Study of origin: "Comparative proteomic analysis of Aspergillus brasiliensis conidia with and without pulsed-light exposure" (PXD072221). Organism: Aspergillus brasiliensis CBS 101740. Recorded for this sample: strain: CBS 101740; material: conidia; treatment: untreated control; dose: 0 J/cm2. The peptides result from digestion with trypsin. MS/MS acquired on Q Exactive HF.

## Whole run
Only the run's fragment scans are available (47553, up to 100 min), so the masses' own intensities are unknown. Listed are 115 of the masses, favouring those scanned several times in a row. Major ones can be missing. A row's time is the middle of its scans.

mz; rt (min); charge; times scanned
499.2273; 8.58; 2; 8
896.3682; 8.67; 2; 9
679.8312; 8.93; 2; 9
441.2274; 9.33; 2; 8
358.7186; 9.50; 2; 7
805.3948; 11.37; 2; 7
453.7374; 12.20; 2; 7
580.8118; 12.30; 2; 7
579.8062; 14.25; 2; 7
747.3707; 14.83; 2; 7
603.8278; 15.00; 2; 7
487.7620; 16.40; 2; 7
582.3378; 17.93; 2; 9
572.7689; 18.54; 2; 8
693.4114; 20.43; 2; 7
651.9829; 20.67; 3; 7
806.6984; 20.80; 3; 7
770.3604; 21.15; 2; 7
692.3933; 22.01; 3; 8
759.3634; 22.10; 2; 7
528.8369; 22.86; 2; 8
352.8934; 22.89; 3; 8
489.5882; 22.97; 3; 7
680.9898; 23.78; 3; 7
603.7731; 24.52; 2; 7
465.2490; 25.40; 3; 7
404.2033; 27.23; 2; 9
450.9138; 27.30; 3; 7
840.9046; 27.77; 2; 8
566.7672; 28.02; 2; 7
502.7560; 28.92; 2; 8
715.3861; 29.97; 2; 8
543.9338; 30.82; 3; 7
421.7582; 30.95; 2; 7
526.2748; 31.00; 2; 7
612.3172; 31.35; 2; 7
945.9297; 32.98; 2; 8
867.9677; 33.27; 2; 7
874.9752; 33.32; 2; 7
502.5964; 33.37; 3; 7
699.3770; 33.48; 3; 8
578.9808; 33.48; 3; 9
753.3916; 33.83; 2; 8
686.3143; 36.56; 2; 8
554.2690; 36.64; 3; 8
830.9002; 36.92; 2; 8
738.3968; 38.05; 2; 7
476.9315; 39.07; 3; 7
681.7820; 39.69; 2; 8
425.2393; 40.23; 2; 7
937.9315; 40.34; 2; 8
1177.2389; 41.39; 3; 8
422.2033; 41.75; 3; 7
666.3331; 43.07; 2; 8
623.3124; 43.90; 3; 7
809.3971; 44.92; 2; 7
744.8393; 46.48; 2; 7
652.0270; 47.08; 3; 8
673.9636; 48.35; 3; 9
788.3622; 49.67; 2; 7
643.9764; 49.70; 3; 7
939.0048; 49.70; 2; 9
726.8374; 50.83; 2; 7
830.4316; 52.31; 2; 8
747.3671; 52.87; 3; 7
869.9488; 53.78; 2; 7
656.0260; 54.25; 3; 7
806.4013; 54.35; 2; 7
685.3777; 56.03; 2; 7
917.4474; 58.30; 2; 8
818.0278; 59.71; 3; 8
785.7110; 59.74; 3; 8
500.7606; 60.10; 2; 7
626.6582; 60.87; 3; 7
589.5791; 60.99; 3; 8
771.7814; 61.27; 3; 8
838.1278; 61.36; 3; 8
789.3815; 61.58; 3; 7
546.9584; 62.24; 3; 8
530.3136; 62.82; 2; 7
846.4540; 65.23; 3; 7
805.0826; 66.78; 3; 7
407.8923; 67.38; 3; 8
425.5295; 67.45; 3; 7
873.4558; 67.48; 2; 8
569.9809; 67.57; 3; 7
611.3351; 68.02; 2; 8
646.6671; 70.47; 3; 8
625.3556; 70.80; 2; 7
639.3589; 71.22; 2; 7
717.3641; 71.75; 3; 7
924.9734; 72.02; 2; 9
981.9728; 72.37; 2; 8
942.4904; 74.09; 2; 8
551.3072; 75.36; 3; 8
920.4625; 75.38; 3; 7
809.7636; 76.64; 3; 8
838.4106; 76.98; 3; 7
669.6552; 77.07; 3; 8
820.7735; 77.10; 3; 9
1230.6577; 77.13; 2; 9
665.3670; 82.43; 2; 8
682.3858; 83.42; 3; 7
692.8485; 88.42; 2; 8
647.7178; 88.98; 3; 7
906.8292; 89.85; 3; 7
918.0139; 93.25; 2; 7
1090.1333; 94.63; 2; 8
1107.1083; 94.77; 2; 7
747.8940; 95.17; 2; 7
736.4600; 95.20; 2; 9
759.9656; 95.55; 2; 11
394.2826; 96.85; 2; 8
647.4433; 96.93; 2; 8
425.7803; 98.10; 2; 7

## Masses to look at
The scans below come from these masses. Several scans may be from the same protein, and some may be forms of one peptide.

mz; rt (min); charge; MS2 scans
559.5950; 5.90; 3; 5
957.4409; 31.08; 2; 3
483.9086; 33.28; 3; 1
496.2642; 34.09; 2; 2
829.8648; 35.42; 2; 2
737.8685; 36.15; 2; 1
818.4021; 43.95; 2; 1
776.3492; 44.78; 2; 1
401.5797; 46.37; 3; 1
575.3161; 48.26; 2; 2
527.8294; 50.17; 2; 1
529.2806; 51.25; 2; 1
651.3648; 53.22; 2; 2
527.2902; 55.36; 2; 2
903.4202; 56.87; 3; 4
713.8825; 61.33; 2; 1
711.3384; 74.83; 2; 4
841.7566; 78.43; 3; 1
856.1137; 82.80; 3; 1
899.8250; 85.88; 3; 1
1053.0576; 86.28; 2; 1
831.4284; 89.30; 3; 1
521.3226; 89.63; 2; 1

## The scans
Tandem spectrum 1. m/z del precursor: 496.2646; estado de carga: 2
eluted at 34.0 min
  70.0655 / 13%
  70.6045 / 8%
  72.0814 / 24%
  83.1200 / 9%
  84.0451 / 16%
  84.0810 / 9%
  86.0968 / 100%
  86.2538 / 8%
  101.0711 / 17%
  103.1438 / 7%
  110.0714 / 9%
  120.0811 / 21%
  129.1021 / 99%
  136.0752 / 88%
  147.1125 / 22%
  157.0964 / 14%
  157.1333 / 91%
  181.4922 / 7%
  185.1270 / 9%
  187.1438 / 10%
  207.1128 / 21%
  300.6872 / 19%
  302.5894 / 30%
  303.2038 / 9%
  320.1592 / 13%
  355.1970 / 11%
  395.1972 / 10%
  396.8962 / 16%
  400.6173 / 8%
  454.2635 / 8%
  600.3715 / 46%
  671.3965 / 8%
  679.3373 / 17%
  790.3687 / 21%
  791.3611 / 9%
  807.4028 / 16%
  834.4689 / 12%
Ions assigned: -
Best candidate: no confident match

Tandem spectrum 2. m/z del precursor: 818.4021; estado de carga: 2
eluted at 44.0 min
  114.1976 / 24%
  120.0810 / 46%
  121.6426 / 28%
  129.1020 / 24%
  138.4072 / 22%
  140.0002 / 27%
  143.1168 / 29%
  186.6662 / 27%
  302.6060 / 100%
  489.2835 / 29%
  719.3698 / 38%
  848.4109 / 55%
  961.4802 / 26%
Ions assigned:
mz,ion
489.28,y4
719.37,y6 +TE
848.41,y7 +E
961.48,y8 +I
143.12,a2
120.08,imm(F)
Best candidate: AVFDQNIETESQVR 0.90

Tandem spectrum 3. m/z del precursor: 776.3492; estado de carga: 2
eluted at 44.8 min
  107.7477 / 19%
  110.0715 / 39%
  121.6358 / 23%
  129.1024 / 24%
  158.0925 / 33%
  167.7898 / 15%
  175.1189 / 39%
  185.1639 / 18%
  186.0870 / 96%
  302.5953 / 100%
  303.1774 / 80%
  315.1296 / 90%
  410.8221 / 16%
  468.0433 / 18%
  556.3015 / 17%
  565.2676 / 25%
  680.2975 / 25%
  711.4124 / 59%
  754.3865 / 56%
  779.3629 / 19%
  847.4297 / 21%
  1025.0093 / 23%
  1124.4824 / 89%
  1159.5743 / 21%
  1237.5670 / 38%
Ions assigned:
mz,ion
175.12,y1 +R
303.18,y2 +Q
565.27,y4 +FD
680.30,y5 +D
779.36,y6 +V
1124.48,y9 +SEE
1237.57,y10 +I
186.09,b2 +NA
315.13,b3 +E
158.09,a2
Best candidate: NAEISEEVDFDQR 0.99

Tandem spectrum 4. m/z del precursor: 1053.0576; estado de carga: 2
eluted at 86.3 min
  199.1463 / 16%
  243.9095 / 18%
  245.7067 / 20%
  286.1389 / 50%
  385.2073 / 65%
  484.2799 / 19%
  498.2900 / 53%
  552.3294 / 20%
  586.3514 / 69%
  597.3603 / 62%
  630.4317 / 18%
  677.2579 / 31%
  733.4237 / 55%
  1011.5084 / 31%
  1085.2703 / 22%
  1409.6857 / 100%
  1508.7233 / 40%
Ions assigned:
mz,ion
586.35,y6
733.42,y7 +F
1011.51,y9 +YD
1409.69,y12 +PWD
1508.72,y13 +V
286.14,b3 +GVE
385.21,b4 +V
498.29,b5 +L
597.36,b6 +V
677.26,internal PWDYD
Best candidate: GVEVLVVPWDYDFPTLAGK 0.90

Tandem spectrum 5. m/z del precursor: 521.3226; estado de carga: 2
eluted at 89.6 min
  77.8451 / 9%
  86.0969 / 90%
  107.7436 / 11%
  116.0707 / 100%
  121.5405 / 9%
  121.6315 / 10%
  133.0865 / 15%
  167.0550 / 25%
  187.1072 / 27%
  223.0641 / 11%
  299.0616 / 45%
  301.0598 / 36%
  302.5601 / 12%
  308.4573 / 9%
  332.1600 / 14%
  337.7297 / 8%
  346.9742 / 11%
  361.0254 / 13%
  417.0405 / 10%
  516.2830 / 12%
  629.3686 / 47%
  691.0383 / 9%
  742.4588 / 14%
Ions assigned:
mz,ion
116.07,y1 +P
187.11,y2 +A
332.16,b3 +M[+15.9949]AL
516.28,b5 +LA
629.37,b6 +L
742.46,b7 +I
86.10,imm(L/I)
Best candidate: M[+15.9949]ALLALILAP 0.99

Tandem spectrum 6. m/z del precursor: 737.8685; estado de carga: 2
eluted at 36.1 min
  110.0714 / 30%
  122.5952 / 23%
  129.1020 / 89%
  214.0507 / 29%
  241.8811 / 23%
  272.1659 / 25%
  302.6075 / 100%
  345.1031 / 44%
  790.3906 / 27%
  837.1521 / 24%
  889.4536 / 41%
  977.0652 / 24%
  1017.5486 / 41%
Ions assigned:
mz,ion
790.39,y6
889.45,y7 +V
1017.55,y8 +K
345.10,b3 +DND
Best candidate: DNDIKVIEC[+57.0215]NVR 0.90

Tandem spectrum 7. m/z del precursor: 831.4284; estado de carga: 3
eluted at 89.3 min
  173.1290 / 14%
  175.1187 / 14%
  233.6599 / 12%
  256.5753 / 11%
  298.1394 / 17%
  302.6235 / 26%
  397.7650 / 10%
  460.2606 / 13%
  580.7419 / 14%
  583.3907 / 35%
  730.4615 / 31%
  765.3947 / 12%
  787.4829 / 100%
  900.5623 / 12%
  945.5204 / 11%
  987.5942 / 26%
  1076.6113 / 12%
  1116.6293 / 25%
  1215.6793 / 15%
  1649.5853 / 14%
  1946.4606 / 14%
Ions assigned:
mz,ion
175.12,y1 +R
583.39,y5
730.46,y6 +F
787.48,y7 +G
900.56,y8 +I
987.59,y9 +S
1116.63,y10 +E
Best candidate: SASASNLEEAMSVVESIGFPVIVR 0.90

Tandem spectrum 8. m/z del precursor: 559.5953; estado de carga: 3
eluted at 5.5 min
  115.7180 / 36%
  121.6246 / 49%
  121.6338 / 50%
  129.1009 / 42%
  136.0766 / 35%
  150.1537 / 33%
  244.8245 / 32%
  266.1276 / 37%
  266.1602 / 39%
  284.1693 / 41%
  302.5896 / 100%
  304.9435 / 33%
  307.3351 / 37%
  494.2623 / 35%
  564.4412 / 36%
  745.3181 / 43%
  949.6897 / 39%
Ions assigned: -
Best candidate: no confident match

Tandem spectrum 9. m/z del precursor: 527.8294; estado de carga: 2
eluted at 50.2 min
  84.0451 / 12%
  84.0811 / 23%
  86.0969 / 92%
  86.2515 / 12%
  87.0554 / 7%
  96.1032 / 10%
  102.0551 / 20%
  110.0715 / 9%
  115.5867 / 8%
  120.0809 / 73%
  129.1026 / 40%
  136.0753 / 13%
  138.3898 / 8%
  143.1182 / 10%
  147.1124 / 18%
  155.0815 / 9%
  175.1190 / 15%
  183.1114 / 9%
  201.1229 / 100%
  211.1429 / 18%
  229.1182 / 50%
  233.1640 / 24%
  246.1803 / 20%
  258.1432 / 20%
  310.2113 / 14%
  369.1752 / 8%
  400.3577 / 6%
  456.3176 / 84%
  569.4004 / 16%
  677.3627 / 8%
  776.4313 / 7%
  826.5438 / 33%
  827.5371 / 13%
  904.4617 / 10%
Ions assigned:
mz,ion
147.11,y1 +K
246.18,y2 +V
456.32,y4 +PI
569.40,y5 +I
826.54,y8 +SGI
229.12,b2 +VE
129.10,y1-H2O
201.12,a2
211.14,internal IP
258.14,internal SGI
310.21,internal PIV
84.05,imm(E-H2O)
84.08,imm(K-NH3)
86.10,imm(L/I)
102.06,imm(E)
Best candidate: VESGIIPIVK 0.99

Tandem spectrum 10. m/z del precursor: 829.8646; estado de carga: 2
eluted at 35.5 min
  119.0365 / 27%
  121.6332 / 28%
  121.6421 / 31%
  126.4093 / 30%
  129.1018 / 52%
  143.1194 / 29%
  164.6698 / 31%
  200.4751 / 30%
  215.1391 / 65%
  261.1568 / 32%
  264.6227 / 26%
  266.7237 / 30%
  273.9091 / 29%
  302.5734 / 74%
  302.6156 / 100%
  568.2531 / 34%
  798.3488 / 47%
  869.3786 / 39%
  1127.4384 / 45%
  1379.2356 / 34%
Ions assigned:
mz,ion
261.16,y2 +NK
568.25,y4 +FC[+57.0215]
798.35,y6 +TE
869.38,y7 +A
129.10,y1-H2O
215.14,a2
Best candidate: ELTSTEEATEFC[+57.0215]NK 0.90

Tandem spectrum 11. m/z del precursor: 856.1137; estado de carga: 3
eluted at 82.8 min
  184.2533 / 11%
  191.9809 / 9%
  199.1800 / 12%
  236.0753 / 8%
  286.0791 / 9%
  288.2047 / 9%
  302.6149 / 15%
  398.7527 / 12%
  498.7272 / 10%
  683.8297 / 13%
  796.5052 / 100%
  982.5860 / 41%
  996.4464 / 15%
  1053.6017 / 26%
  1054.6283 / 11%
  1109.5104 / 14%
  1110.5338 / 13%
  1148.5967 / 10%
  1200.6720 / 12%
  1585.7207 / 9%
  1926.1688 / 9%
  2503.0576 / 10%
Ions assigned:
mz,ion
288.20,y2 +IR
796.51,y7
398.75,y7 2+
982.59,y8 +W
1053.60,y9 +A
1200.67,y10 +F
996.45,b9
498.73,b9 2+
683.83,b13 2+
Best candidate: QVEGHTIC[+57.0215]ALGEAFAWPIQGLIR 0.90

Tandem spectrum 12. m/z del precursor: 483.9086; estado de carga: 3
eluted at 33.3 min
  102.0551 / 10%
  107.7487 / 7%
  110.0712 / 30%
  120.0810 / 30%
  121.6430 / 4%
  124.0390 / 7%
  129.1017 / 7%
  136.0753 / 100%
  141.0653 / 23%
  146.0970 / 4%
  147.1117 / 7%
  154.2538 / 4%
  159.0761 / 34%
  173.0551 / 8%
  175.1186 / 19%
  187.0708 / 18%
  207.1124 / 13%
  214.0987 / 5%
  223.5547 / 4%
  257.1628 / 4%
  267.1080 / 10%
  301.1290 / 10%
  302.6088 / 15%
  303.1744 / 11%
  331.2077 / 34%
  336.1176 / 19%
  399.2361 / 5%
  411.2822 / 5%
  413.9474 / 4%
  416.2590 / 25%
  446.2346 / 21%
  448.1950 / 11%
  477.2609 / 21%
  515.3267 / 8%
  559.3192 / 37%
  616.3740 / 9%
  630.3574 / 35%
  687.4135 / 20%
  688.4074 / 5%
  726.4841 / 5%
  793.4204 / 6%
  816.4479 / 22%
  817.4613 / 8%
Ions assigned:
mz,ion
175.12,y1 +R
303.17,y2 +Q
416.26,y3 +L
515.33,y4 +V
616.37,y5 +T
687.41,y6 +A
816.45,y7 +E
477.26,y8 2+ +H
187.07,b2 +GE
399.24,y3-NH3
159.08,a2
267.11,internal HE
301.13,internal YH
448.20,internal FYH
102.06,imm(E)
110.07,imm(H)
120.08,imm(F)
136.08,imm(Y)
Best candidate: GEFYHEATVLQR 0.99
Probably co-isolated: GDYAIDVGR (2+, m/z 483.24): b2 173.06, y3 331.21, b3 336.12, y4 446.23, y5 559.32, y6 630.36, y7 793.42

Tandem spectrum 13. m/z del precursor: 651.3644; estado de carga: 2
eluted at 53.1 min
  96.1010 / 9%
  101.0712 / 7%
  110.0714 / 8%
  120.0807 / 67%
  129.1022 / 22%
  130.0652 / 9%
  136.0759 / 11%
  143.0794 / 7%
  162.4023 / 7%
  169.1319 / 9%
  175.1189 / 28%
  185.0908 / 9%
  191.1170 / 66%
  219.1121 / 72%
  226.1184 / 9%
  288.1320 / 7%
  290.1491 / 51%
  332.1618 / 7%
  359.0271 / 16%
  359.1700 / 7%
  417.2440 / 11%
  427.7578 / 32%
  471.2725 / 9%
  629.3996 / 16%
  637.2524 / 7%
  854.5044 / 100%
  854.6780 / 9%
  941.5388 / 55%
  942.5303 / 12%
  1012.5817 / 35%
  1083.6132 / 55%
Ions assigned:
mz,ion
175.12,y1 +R
417.24,y3 +IE
629.40,y5 +VL
854.50,y7 +PQ
427.76,y7 2+
941.54,y8 +S
471.27,y8 2+
1012.58,y9 +A
1083.61,y10 +A
219.11,b2 +AF
290.15,b3 +A
191.12,a2
143.08,internal AA
185.09,internal SP
226.12,internal PQ
101.07,imm(Q)
120.08,imm(F)
Best candidate: AFAASPQVLIER 0.99

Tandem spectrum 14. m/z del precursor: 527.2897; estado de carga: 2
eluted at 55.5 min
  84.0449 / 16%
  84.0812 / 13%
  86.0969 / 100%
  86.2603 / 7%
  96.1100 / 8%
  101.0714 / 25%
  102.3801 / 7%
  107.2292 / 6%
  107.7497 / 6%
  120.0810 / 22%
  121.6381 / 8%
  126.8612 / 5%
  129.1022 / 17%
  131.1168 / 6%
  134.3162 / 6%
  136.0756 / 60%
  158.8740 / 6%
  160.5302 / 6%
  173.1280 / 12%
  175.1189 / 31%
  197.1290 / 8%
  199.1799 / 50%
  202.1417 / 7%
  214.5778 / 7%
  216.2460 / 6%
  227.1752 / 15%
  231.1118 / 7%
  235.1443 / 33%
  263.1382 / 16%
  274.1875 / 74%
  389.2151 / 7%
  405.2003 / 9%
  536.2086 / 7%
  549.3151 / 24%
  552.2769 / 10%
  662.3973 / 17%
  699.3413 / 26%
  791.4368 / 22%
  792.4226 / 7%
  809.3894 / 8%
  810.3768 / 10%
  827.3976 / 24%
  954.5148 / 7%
Ions assigned:
mz,ion
175.12,y1 +R
274.19,y2 +V
389.22,y3 +D
552.28,y4 +Y
699.34,y5 +F
827.40,y6 +Q
227.18,b2 +LL
809.39,y6-H2O
810.38,y6-NH3
405.20,y6-H2O 2+
199.18,a2
84.04,imm(Q-NH3)
86.10,imm(L/I)
101.07,imm(Q)
120.08,imm(F)
136.08,imm(Y)
Best candidate: LLQFYDVR 0.99

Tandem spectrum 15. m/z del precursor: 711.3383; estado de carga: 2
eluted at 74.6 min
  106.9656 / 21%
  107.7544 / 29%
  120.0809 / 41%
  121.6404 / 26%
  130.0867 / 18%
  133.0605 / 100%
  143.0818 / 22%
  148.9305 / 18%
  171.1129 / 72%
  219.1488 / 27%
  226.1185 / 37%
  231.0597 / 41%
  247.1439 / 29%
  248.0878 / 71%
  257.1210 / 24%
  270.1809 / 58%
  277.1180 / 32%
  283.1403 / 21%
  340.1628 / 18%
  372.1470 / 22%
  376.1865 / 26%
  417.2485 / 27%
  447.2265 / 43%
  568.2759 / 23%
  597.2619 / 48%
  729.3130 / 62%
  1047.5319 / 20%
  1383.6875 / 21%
Ions assigned: -
Best candidate: not identified

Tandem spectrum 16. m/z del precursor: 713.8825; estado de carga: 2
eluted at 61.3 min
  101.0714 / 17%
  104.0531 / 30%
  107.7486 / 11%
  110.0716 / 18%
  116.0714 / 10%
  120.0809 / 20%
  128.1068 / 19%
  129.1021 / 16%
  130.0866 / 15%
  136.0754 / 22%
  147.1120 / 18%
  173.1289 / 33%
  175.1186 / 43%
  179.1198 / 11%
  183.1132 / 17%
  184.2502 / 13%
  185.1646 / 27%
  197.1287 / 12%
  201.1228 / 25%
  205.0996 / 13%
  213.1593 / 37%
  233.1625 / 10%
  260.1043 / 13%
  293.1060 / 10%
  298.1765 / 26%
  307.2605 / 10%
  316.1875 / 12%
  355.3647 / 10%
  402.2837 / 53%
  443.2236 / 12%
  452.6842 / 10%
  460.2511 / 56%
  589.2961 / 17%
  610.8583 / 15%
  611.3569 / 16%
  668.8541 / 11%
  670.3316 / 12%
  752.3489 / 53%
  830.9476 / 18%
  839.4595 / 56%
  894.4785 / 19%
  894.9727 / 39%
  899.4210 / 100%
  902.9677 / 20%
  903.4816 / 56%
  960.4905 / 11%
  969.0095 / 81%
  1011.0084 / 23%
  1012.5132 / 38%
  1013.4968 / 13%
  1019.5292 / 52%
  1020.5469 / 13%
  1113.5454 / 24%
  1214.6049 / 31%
Ions assigned:
mz,ion
175.12,y1 +R
460.25,y4 +PST
589.30,y5 +E
752.35,y6 +Y
899.42,y7 +F
1012.51,y8 +L
1113.55,y9 +T
1214.60,y10 +T
213.16,b2 +VL
443.22,y4-NH3
185.16,a2
298.18,internal LTT-H2O
316.19,internal LTT
120.08,imm(F)
136.08,imm(Y)
Best candidate: VLTTLFYEPSTR 0.99

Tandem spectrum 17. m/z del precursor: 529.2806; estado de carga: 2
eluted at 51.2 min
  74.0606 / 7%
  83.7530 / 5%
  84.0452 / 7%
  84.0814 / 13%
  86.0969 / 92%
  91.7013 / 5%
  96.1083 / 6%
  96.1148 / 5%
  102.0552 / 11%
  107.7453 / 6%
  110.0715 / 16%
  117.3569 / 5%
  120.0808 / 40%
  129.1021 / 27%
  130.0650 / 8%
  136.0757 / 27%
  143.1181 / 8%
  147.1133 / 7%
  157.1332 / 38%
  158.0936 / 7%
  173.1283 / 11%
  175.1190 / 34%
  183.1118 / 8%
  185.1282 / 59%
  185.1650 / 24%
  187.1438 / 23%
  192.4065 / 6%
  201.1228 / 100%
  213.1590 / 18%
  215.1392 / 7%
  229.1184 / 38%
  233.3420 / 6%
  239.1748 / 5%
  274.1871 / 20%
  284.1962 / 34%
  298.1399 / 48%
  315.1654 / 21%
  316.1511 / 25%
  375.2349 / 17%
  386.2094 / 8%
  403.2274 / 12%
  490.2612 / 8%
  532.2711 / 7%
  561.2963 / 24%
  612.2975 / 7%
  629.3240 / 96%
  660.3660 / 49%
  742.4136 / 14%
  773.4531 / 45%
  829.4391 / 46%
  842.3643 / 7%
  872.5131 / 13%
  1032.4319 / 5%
Ions assigned:
mz,ion
175.12,y1 +R
274.19,y2 +V
403.23,y3 +E
532.27,y4 +E
629.32,y5 +P
315.17,y5 2+
742.41,y6 +L
829.44,y7 +S
229.12,b2 +DL
316.15,b3 +S
158.09,y1-NH3
612.30,y5-NH3
298.14,b3-H2O
201.12,a2
84.05,imm(E-H2O)
86.10,imm(L/I)
102.06,imm(E)
Best candidate: DLSLPEEVR 0.99
Probably co-isolated: ALVIVADSIR (2+, m/z 528.82): b2 185.13, b3 284.20, y3 375.23, y4 490.26, y5 561.30, y6 660.37, y7 773.45, y8 872.51

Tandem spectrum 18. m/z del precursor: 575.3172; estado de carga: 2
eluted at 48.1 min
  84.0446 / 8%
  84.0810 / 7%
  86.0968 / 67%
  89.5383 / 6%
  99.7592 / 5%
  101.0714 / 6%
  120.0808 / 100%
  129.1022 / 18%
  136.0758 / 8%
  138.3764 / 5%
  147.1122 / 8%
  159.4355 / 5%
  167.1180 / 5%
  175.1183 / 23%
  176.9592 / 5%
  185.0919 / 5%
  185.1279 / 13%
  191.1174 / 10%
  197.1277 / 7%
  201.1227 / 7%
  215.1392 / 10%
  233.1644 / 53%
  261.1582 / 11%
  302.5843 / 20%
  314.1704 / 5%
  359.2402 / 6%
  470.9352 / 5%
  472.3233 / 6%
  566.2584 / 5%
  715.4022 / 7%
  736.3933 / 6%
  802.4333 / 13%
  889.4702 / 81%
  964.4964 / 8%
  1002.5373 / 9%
Ions assigned:
mz,ion
175.12,y1 +R
359.24,y3 +AI
472.32,y4 +L
715.40,y6 +NE
802.43,y7 +S
889.47,y8 +S
261.16,b2 +FL
233.16,a2
185.13,internal LA
201.12,internal LS
314.17,internal ELA
84.04,imm(E-H2O)
86.10,imm(L/I)
120.08,imm(F)
Best candidate: FLSSNELAIR 0.99

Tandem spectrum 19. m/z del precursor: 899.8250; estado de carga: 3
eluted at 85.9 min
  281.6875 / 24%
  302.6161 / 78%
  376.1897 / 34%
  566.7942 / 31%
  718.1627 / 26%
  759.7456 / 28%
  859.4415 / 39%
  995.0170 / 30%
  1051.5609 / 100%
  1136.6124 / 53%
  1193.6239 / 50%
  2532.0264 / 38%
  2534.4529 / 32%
Ions assigned:
mz,ion
859.44,y14 2+
995.02,y17 2+ +GTI
1051.56,y18 2+ +L
1136.61,y20 2+ +GI
1193.62,y21 2+ +N
Best candidate: TPLNGILGTIPFILDTQLDTDQRR 0.90

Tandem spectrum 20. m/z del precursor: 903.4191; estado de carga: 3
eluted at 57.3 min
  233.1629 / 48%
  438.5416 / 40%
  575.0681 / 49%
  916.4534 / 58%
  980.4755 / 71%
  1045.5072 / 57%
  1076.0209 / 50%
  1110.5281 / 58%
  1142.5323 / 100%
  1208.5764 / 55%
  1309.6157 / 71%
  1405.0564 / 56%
Ions assigned:
mz,ion
980.48,y8
1208.58,y10 +VE
1309.62,y11 +T
1142.53,b10
233.16,a2
Best candidate: LFC[+57.0215]ISGHVNNPC[+57.0215]TVEEEM[+15.9949]SISLR 0.60

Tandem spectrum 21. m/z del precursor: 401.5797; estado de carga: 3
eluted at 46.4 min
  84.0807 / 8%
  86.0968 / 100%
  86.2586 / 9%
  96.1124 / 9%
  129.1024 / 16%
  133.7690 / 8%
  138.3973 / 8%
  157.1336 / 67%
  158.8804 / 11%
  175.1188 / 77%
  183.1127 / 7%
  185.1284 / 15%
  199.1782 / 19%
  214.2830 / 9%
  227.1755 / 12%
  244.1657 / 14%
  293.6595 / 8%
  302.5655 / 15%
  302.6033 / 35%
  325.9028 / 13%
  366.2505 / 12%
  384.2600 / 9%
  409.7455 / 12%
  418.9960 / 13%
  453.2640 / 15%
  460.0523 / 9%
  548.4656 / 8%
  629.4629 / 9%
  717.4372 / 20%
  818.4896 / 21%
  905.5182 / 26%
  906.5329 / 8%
Ions assigned:
mz,ion
244.17,y2 +PK
717.44,y6
818.49,y7 +T
409.75,y7 2+
905.52,y8 +S
453.26,y8 2+
185.13,b2 +AL
129.10,y1-H2O
157.13,a2
227.18,internal LI
84.08,imm(K-NH3)
86.10,imm(L/I)
Best candidate: ALISTGFRLPK 0.99

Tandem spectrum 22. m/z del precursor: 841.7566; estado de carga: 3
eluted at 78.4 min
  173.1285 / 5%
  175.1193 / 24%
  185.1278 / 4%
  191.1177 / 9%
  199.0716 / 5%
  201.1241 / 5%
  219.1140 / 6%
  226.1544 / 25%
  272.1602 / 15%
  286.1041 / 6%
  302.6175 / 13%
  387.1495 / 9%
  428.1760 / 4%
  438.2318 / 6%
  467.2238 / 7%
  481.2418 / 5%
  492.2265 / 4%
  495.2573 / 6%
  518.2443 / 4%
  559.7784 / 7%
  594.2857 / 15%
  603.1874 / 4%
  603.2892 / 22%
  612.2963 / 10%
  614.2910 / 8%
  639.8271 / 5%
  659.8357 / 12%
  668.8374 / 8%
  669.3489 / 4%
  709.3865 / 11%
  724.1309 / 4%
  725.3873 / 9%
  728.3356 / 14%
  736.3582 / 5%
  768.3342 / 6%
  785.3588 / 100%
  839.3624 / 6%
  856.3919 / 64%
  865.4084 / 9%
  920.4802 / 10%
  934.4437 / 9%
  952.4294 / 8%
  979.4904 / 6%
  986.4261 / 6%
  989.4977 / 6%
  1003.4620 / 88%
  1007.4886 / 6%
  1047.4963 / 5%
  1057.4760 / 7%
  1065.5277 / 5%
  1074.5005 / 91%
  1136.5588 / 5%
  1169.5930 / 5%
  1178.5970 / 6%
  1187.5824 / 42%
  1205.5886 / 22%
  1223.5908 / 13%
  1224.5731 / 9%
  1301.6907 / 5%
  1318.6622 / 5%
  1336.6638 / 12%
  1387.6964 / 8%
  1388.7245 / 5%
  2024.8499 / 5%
Ions assigned:
mz,ion
175.12,y1 +R
467.22,y3 +YE
614.29,y4 +F
728.34,y5 +N
785.36,y6 +G
856.39,y7 +A
1003.46,y8 +F
1074.50,y9 +A
1187.58,y10 +L
1387.70,y12 +SL
272.16,b3 +GLT
709.39,b7
920.48,b9 +PN
1136.56,b11 +SE
1223.59,b12 +S
612.30,b12 2+
1336.66,b13 +L
668.84,b13 2+
725.39,b14 2+ +L
768.33,y6-NH3
839.36,y7-NH3
986.43,y8-NH3
1057.48,y9-NH3
989.50,b10-H2O
495.26,b10-H2O 2+
559.78,b11-H2O 2+
1205.59,b12-H2O
603.29,b12-H2O 2+
1318.66,b13-H2O
659.84,b13-H2O 2+
173.13,internal SL-CO
185.13,internal LA
191.12,internal AF-CO
201.12,internal SL
219.11,internal AF
226.15,internal PK
428.18,internal PNSE
438.23,internal PKPD
Best candidate: GLTPKPDPNSESLLAFAGNFYER 0.99

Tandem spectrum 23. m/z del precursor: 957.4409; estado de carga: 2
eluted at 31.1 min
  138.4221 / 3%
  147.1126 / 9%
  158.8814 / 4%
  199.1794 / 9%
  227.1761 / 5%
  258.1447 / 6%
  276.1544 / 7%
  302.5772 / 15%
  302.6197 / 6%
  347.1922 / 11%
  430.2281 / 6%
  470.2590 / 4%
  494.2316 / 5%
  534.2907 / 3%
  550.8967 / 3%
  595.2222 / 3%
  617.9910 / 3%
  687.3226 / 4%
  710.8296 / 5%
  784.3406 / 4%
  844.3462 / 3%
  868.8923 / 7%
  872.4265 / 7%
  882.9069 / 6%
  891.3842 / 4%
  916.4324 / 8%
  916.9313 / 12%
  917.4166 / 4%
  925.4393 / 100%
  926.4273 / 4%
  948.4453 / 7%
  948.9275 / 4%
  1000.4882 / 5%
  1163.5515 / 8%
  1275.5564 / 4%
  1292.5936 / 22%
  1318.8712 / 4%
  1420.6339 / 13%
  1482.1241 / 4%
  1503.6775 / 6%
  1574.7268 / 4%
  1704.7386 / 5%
Ions assigned:
mz,ion
147.11,y1 +K
276.15,y2 +E
347.19,y3 +A
494.23,y4 +M[+15.9949]
844.35,y13 2+
227.18,b2 +IL
470.26,b4 +NE
872.43,b7 +MRD
1000.49,b8 +Q
1163.55,b9 +Y
1292.59,b10 +E
1420.63,b11 +Q
710.83,b11 2+
784.34,b12 2+ +M[+15.9949]
258.14,y2-H2O
430.23,y4-CH4SO
1275.56,b10-NH3
1574.73,b13-CH4SO
199.18,a2
925.44,parent-CH4SO 2+
948.45,parent-H2O 2+
948.93,parent-NH3 2+
Best candidate: ILNEMRDQYEQM[+15.9949]AEK 0.99

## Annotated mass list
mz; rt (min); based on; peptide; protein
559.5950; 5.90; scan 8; unknown; -
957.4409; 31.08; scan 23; ILNEMRDQYEQM[+15.9949]AEK; KRT16 of Homo sapiens (or a close relative), a contaminant
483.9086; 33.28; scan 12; GEFYHEATVLQR; NADH dehydrogenase [ubiquinone] flavoprotein 1, mitochondrial (A0A1L9UHB0)
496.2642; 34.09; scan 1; unknown; -
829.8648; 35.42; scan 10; ELTSTEEATEFC[+57.0215]NK; Pyrimidine-specific carbamoyl phosphate synthase-aspartate carbamoyl transferase (A0A1L9UPP6)
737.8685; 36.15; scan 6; DNDIKVIEC[+57.0215]NVR; Pyrimidine-specific carbamoyl phosphate synthase-aspartate carbamoyl transferase (A0A1L9UPP6)
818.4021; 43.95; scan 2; AVFDQNIETESQVR; histidine kinase (A0A1L9UW85)
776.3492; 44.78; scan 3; NAEISEEVDFDQR; Pyrimidine-specific carbamoyl phosphate synthase-aspartate carbamoyl transferase (A0A1L9UPP6)
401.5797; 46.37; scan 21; ALISTGFRLPK; Pyrimidine-specific carbamoyl phosphate synthase-aspartate carbamoyl transferase (A0A1L9UPP6)
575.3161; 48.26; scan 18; FLSSNELAIR; Pyrimidine-specific carbamoyl phosphate synthase-aspartate carbamoyl transferase (A0A1L9UPP6)
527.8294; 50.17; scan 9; VESGIIPIVK; Pyrimidine-specific carbamoyl phosphate synthase-aspartate carbamoyl transferase (A0A1L9UPP6)
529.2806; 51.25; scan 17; DLSLPEEVR; Pyrimidine-specific carbamoyl phosphate synthase-aspartate carbamoyl transferase (A0A1L9UPP6)
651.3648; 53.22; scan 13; AFAASPQVLIER; Pyrimidine-specific carbamoyl phosphate synthase-aspartate carbamoyl transferase (A0A1L9UPP6)
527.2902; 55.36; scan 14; LLQFYDVR; Pyrimidine-specific carbamoyl phosphate synthase-aspartate carbamoyl transferase (A0A1L9UPP6)
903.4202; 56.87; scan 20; LFC[+57.0215]ISGHVNNPC[+57.0215]TVEEEM[+15.9949]SISLR (uncertain); NADH dehydrogenase [ubiquinone] flavoprotein 1, mitochondrial (A0A1L9UHB0), if the peptide is right
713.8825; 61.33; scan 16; VLTTLFYEPSTR; Pyrimidine-specific carbamoyl phosphate synthase-aspartate carbamoyl transferase (A0A1L9UPP6)
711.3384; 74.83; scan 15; unknown; -
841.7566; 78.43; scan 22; GLTPKPDPNSESLLAFAGNFYER; D-lactate dehydratase (A0A1L9US62)
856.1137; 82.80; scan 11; QVEGHTIC[+57.0215]ALGEAFAWPIQGLIR; NADH dehydrogenase [ubiquinone] flavoprotein 1, mitochondrial (A0A1L9UHB0)
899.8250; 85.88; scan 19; TPLNGILGTIPFILDTQLDTDQRR; histidine kinase (A0A1L9UW85)
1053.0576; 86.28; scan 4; GVEVLVVPWDYDFPTLAGK; Pyrimidine-specific carbamoyl phosphate synthase-aspartate carbamoyl transferase (A0A1L9UPP6)
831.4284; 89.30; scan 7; SASASNLEEAMSVVESIGFPVIVR; Pyrimidine-specific carbamoyl phosphate synthase-aspartate carbamoyl transferase (A0A1L9UPP6)
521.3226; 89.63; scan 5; M[+15.9949]ALLALILAP; Pyrimidine-specific carbamoyl phosphate synthase-aspartate carbamoyl transferase (A0A1L9UPP6)

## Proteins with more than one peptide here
- Scans 2 and 19: 2 peptides of histidine kinase (ASPBRDRAFT_118135, A0A1L9UW85). These scans cover residues 332-345 and 1227-1250 of its 1907 residues.
- Scans 3, 4, 5, 6, 7, 9, 10, 13, 14, 16, 17, 18 and 21: 13 peptides of Pyrimidine-specific carbamoyl phosphate synthase-aspartate carbamoyl transferase (ASPBRDRAFT_28713, A0A1L9UPP6). These scans cover residues 287-305, 619-642, 668-679, 968-977, 981-990, 1156-1169, 1296-1307, 1392-1402, 1998-2009, 2127-2134, 2142-2150, 2223-2235 and 2250-2259 of its 2259 residues.
- Scans 11 and 12: 2 peptides of NADH dehydrogenase [ubiquinone] flavoprotein 1, mitochondrial (ASPBRDRAFT_43883, A0A1L9UHB0). These scans cover residues 174-185 and 432-454 of its 496 residues. Scan 20 may belong here too.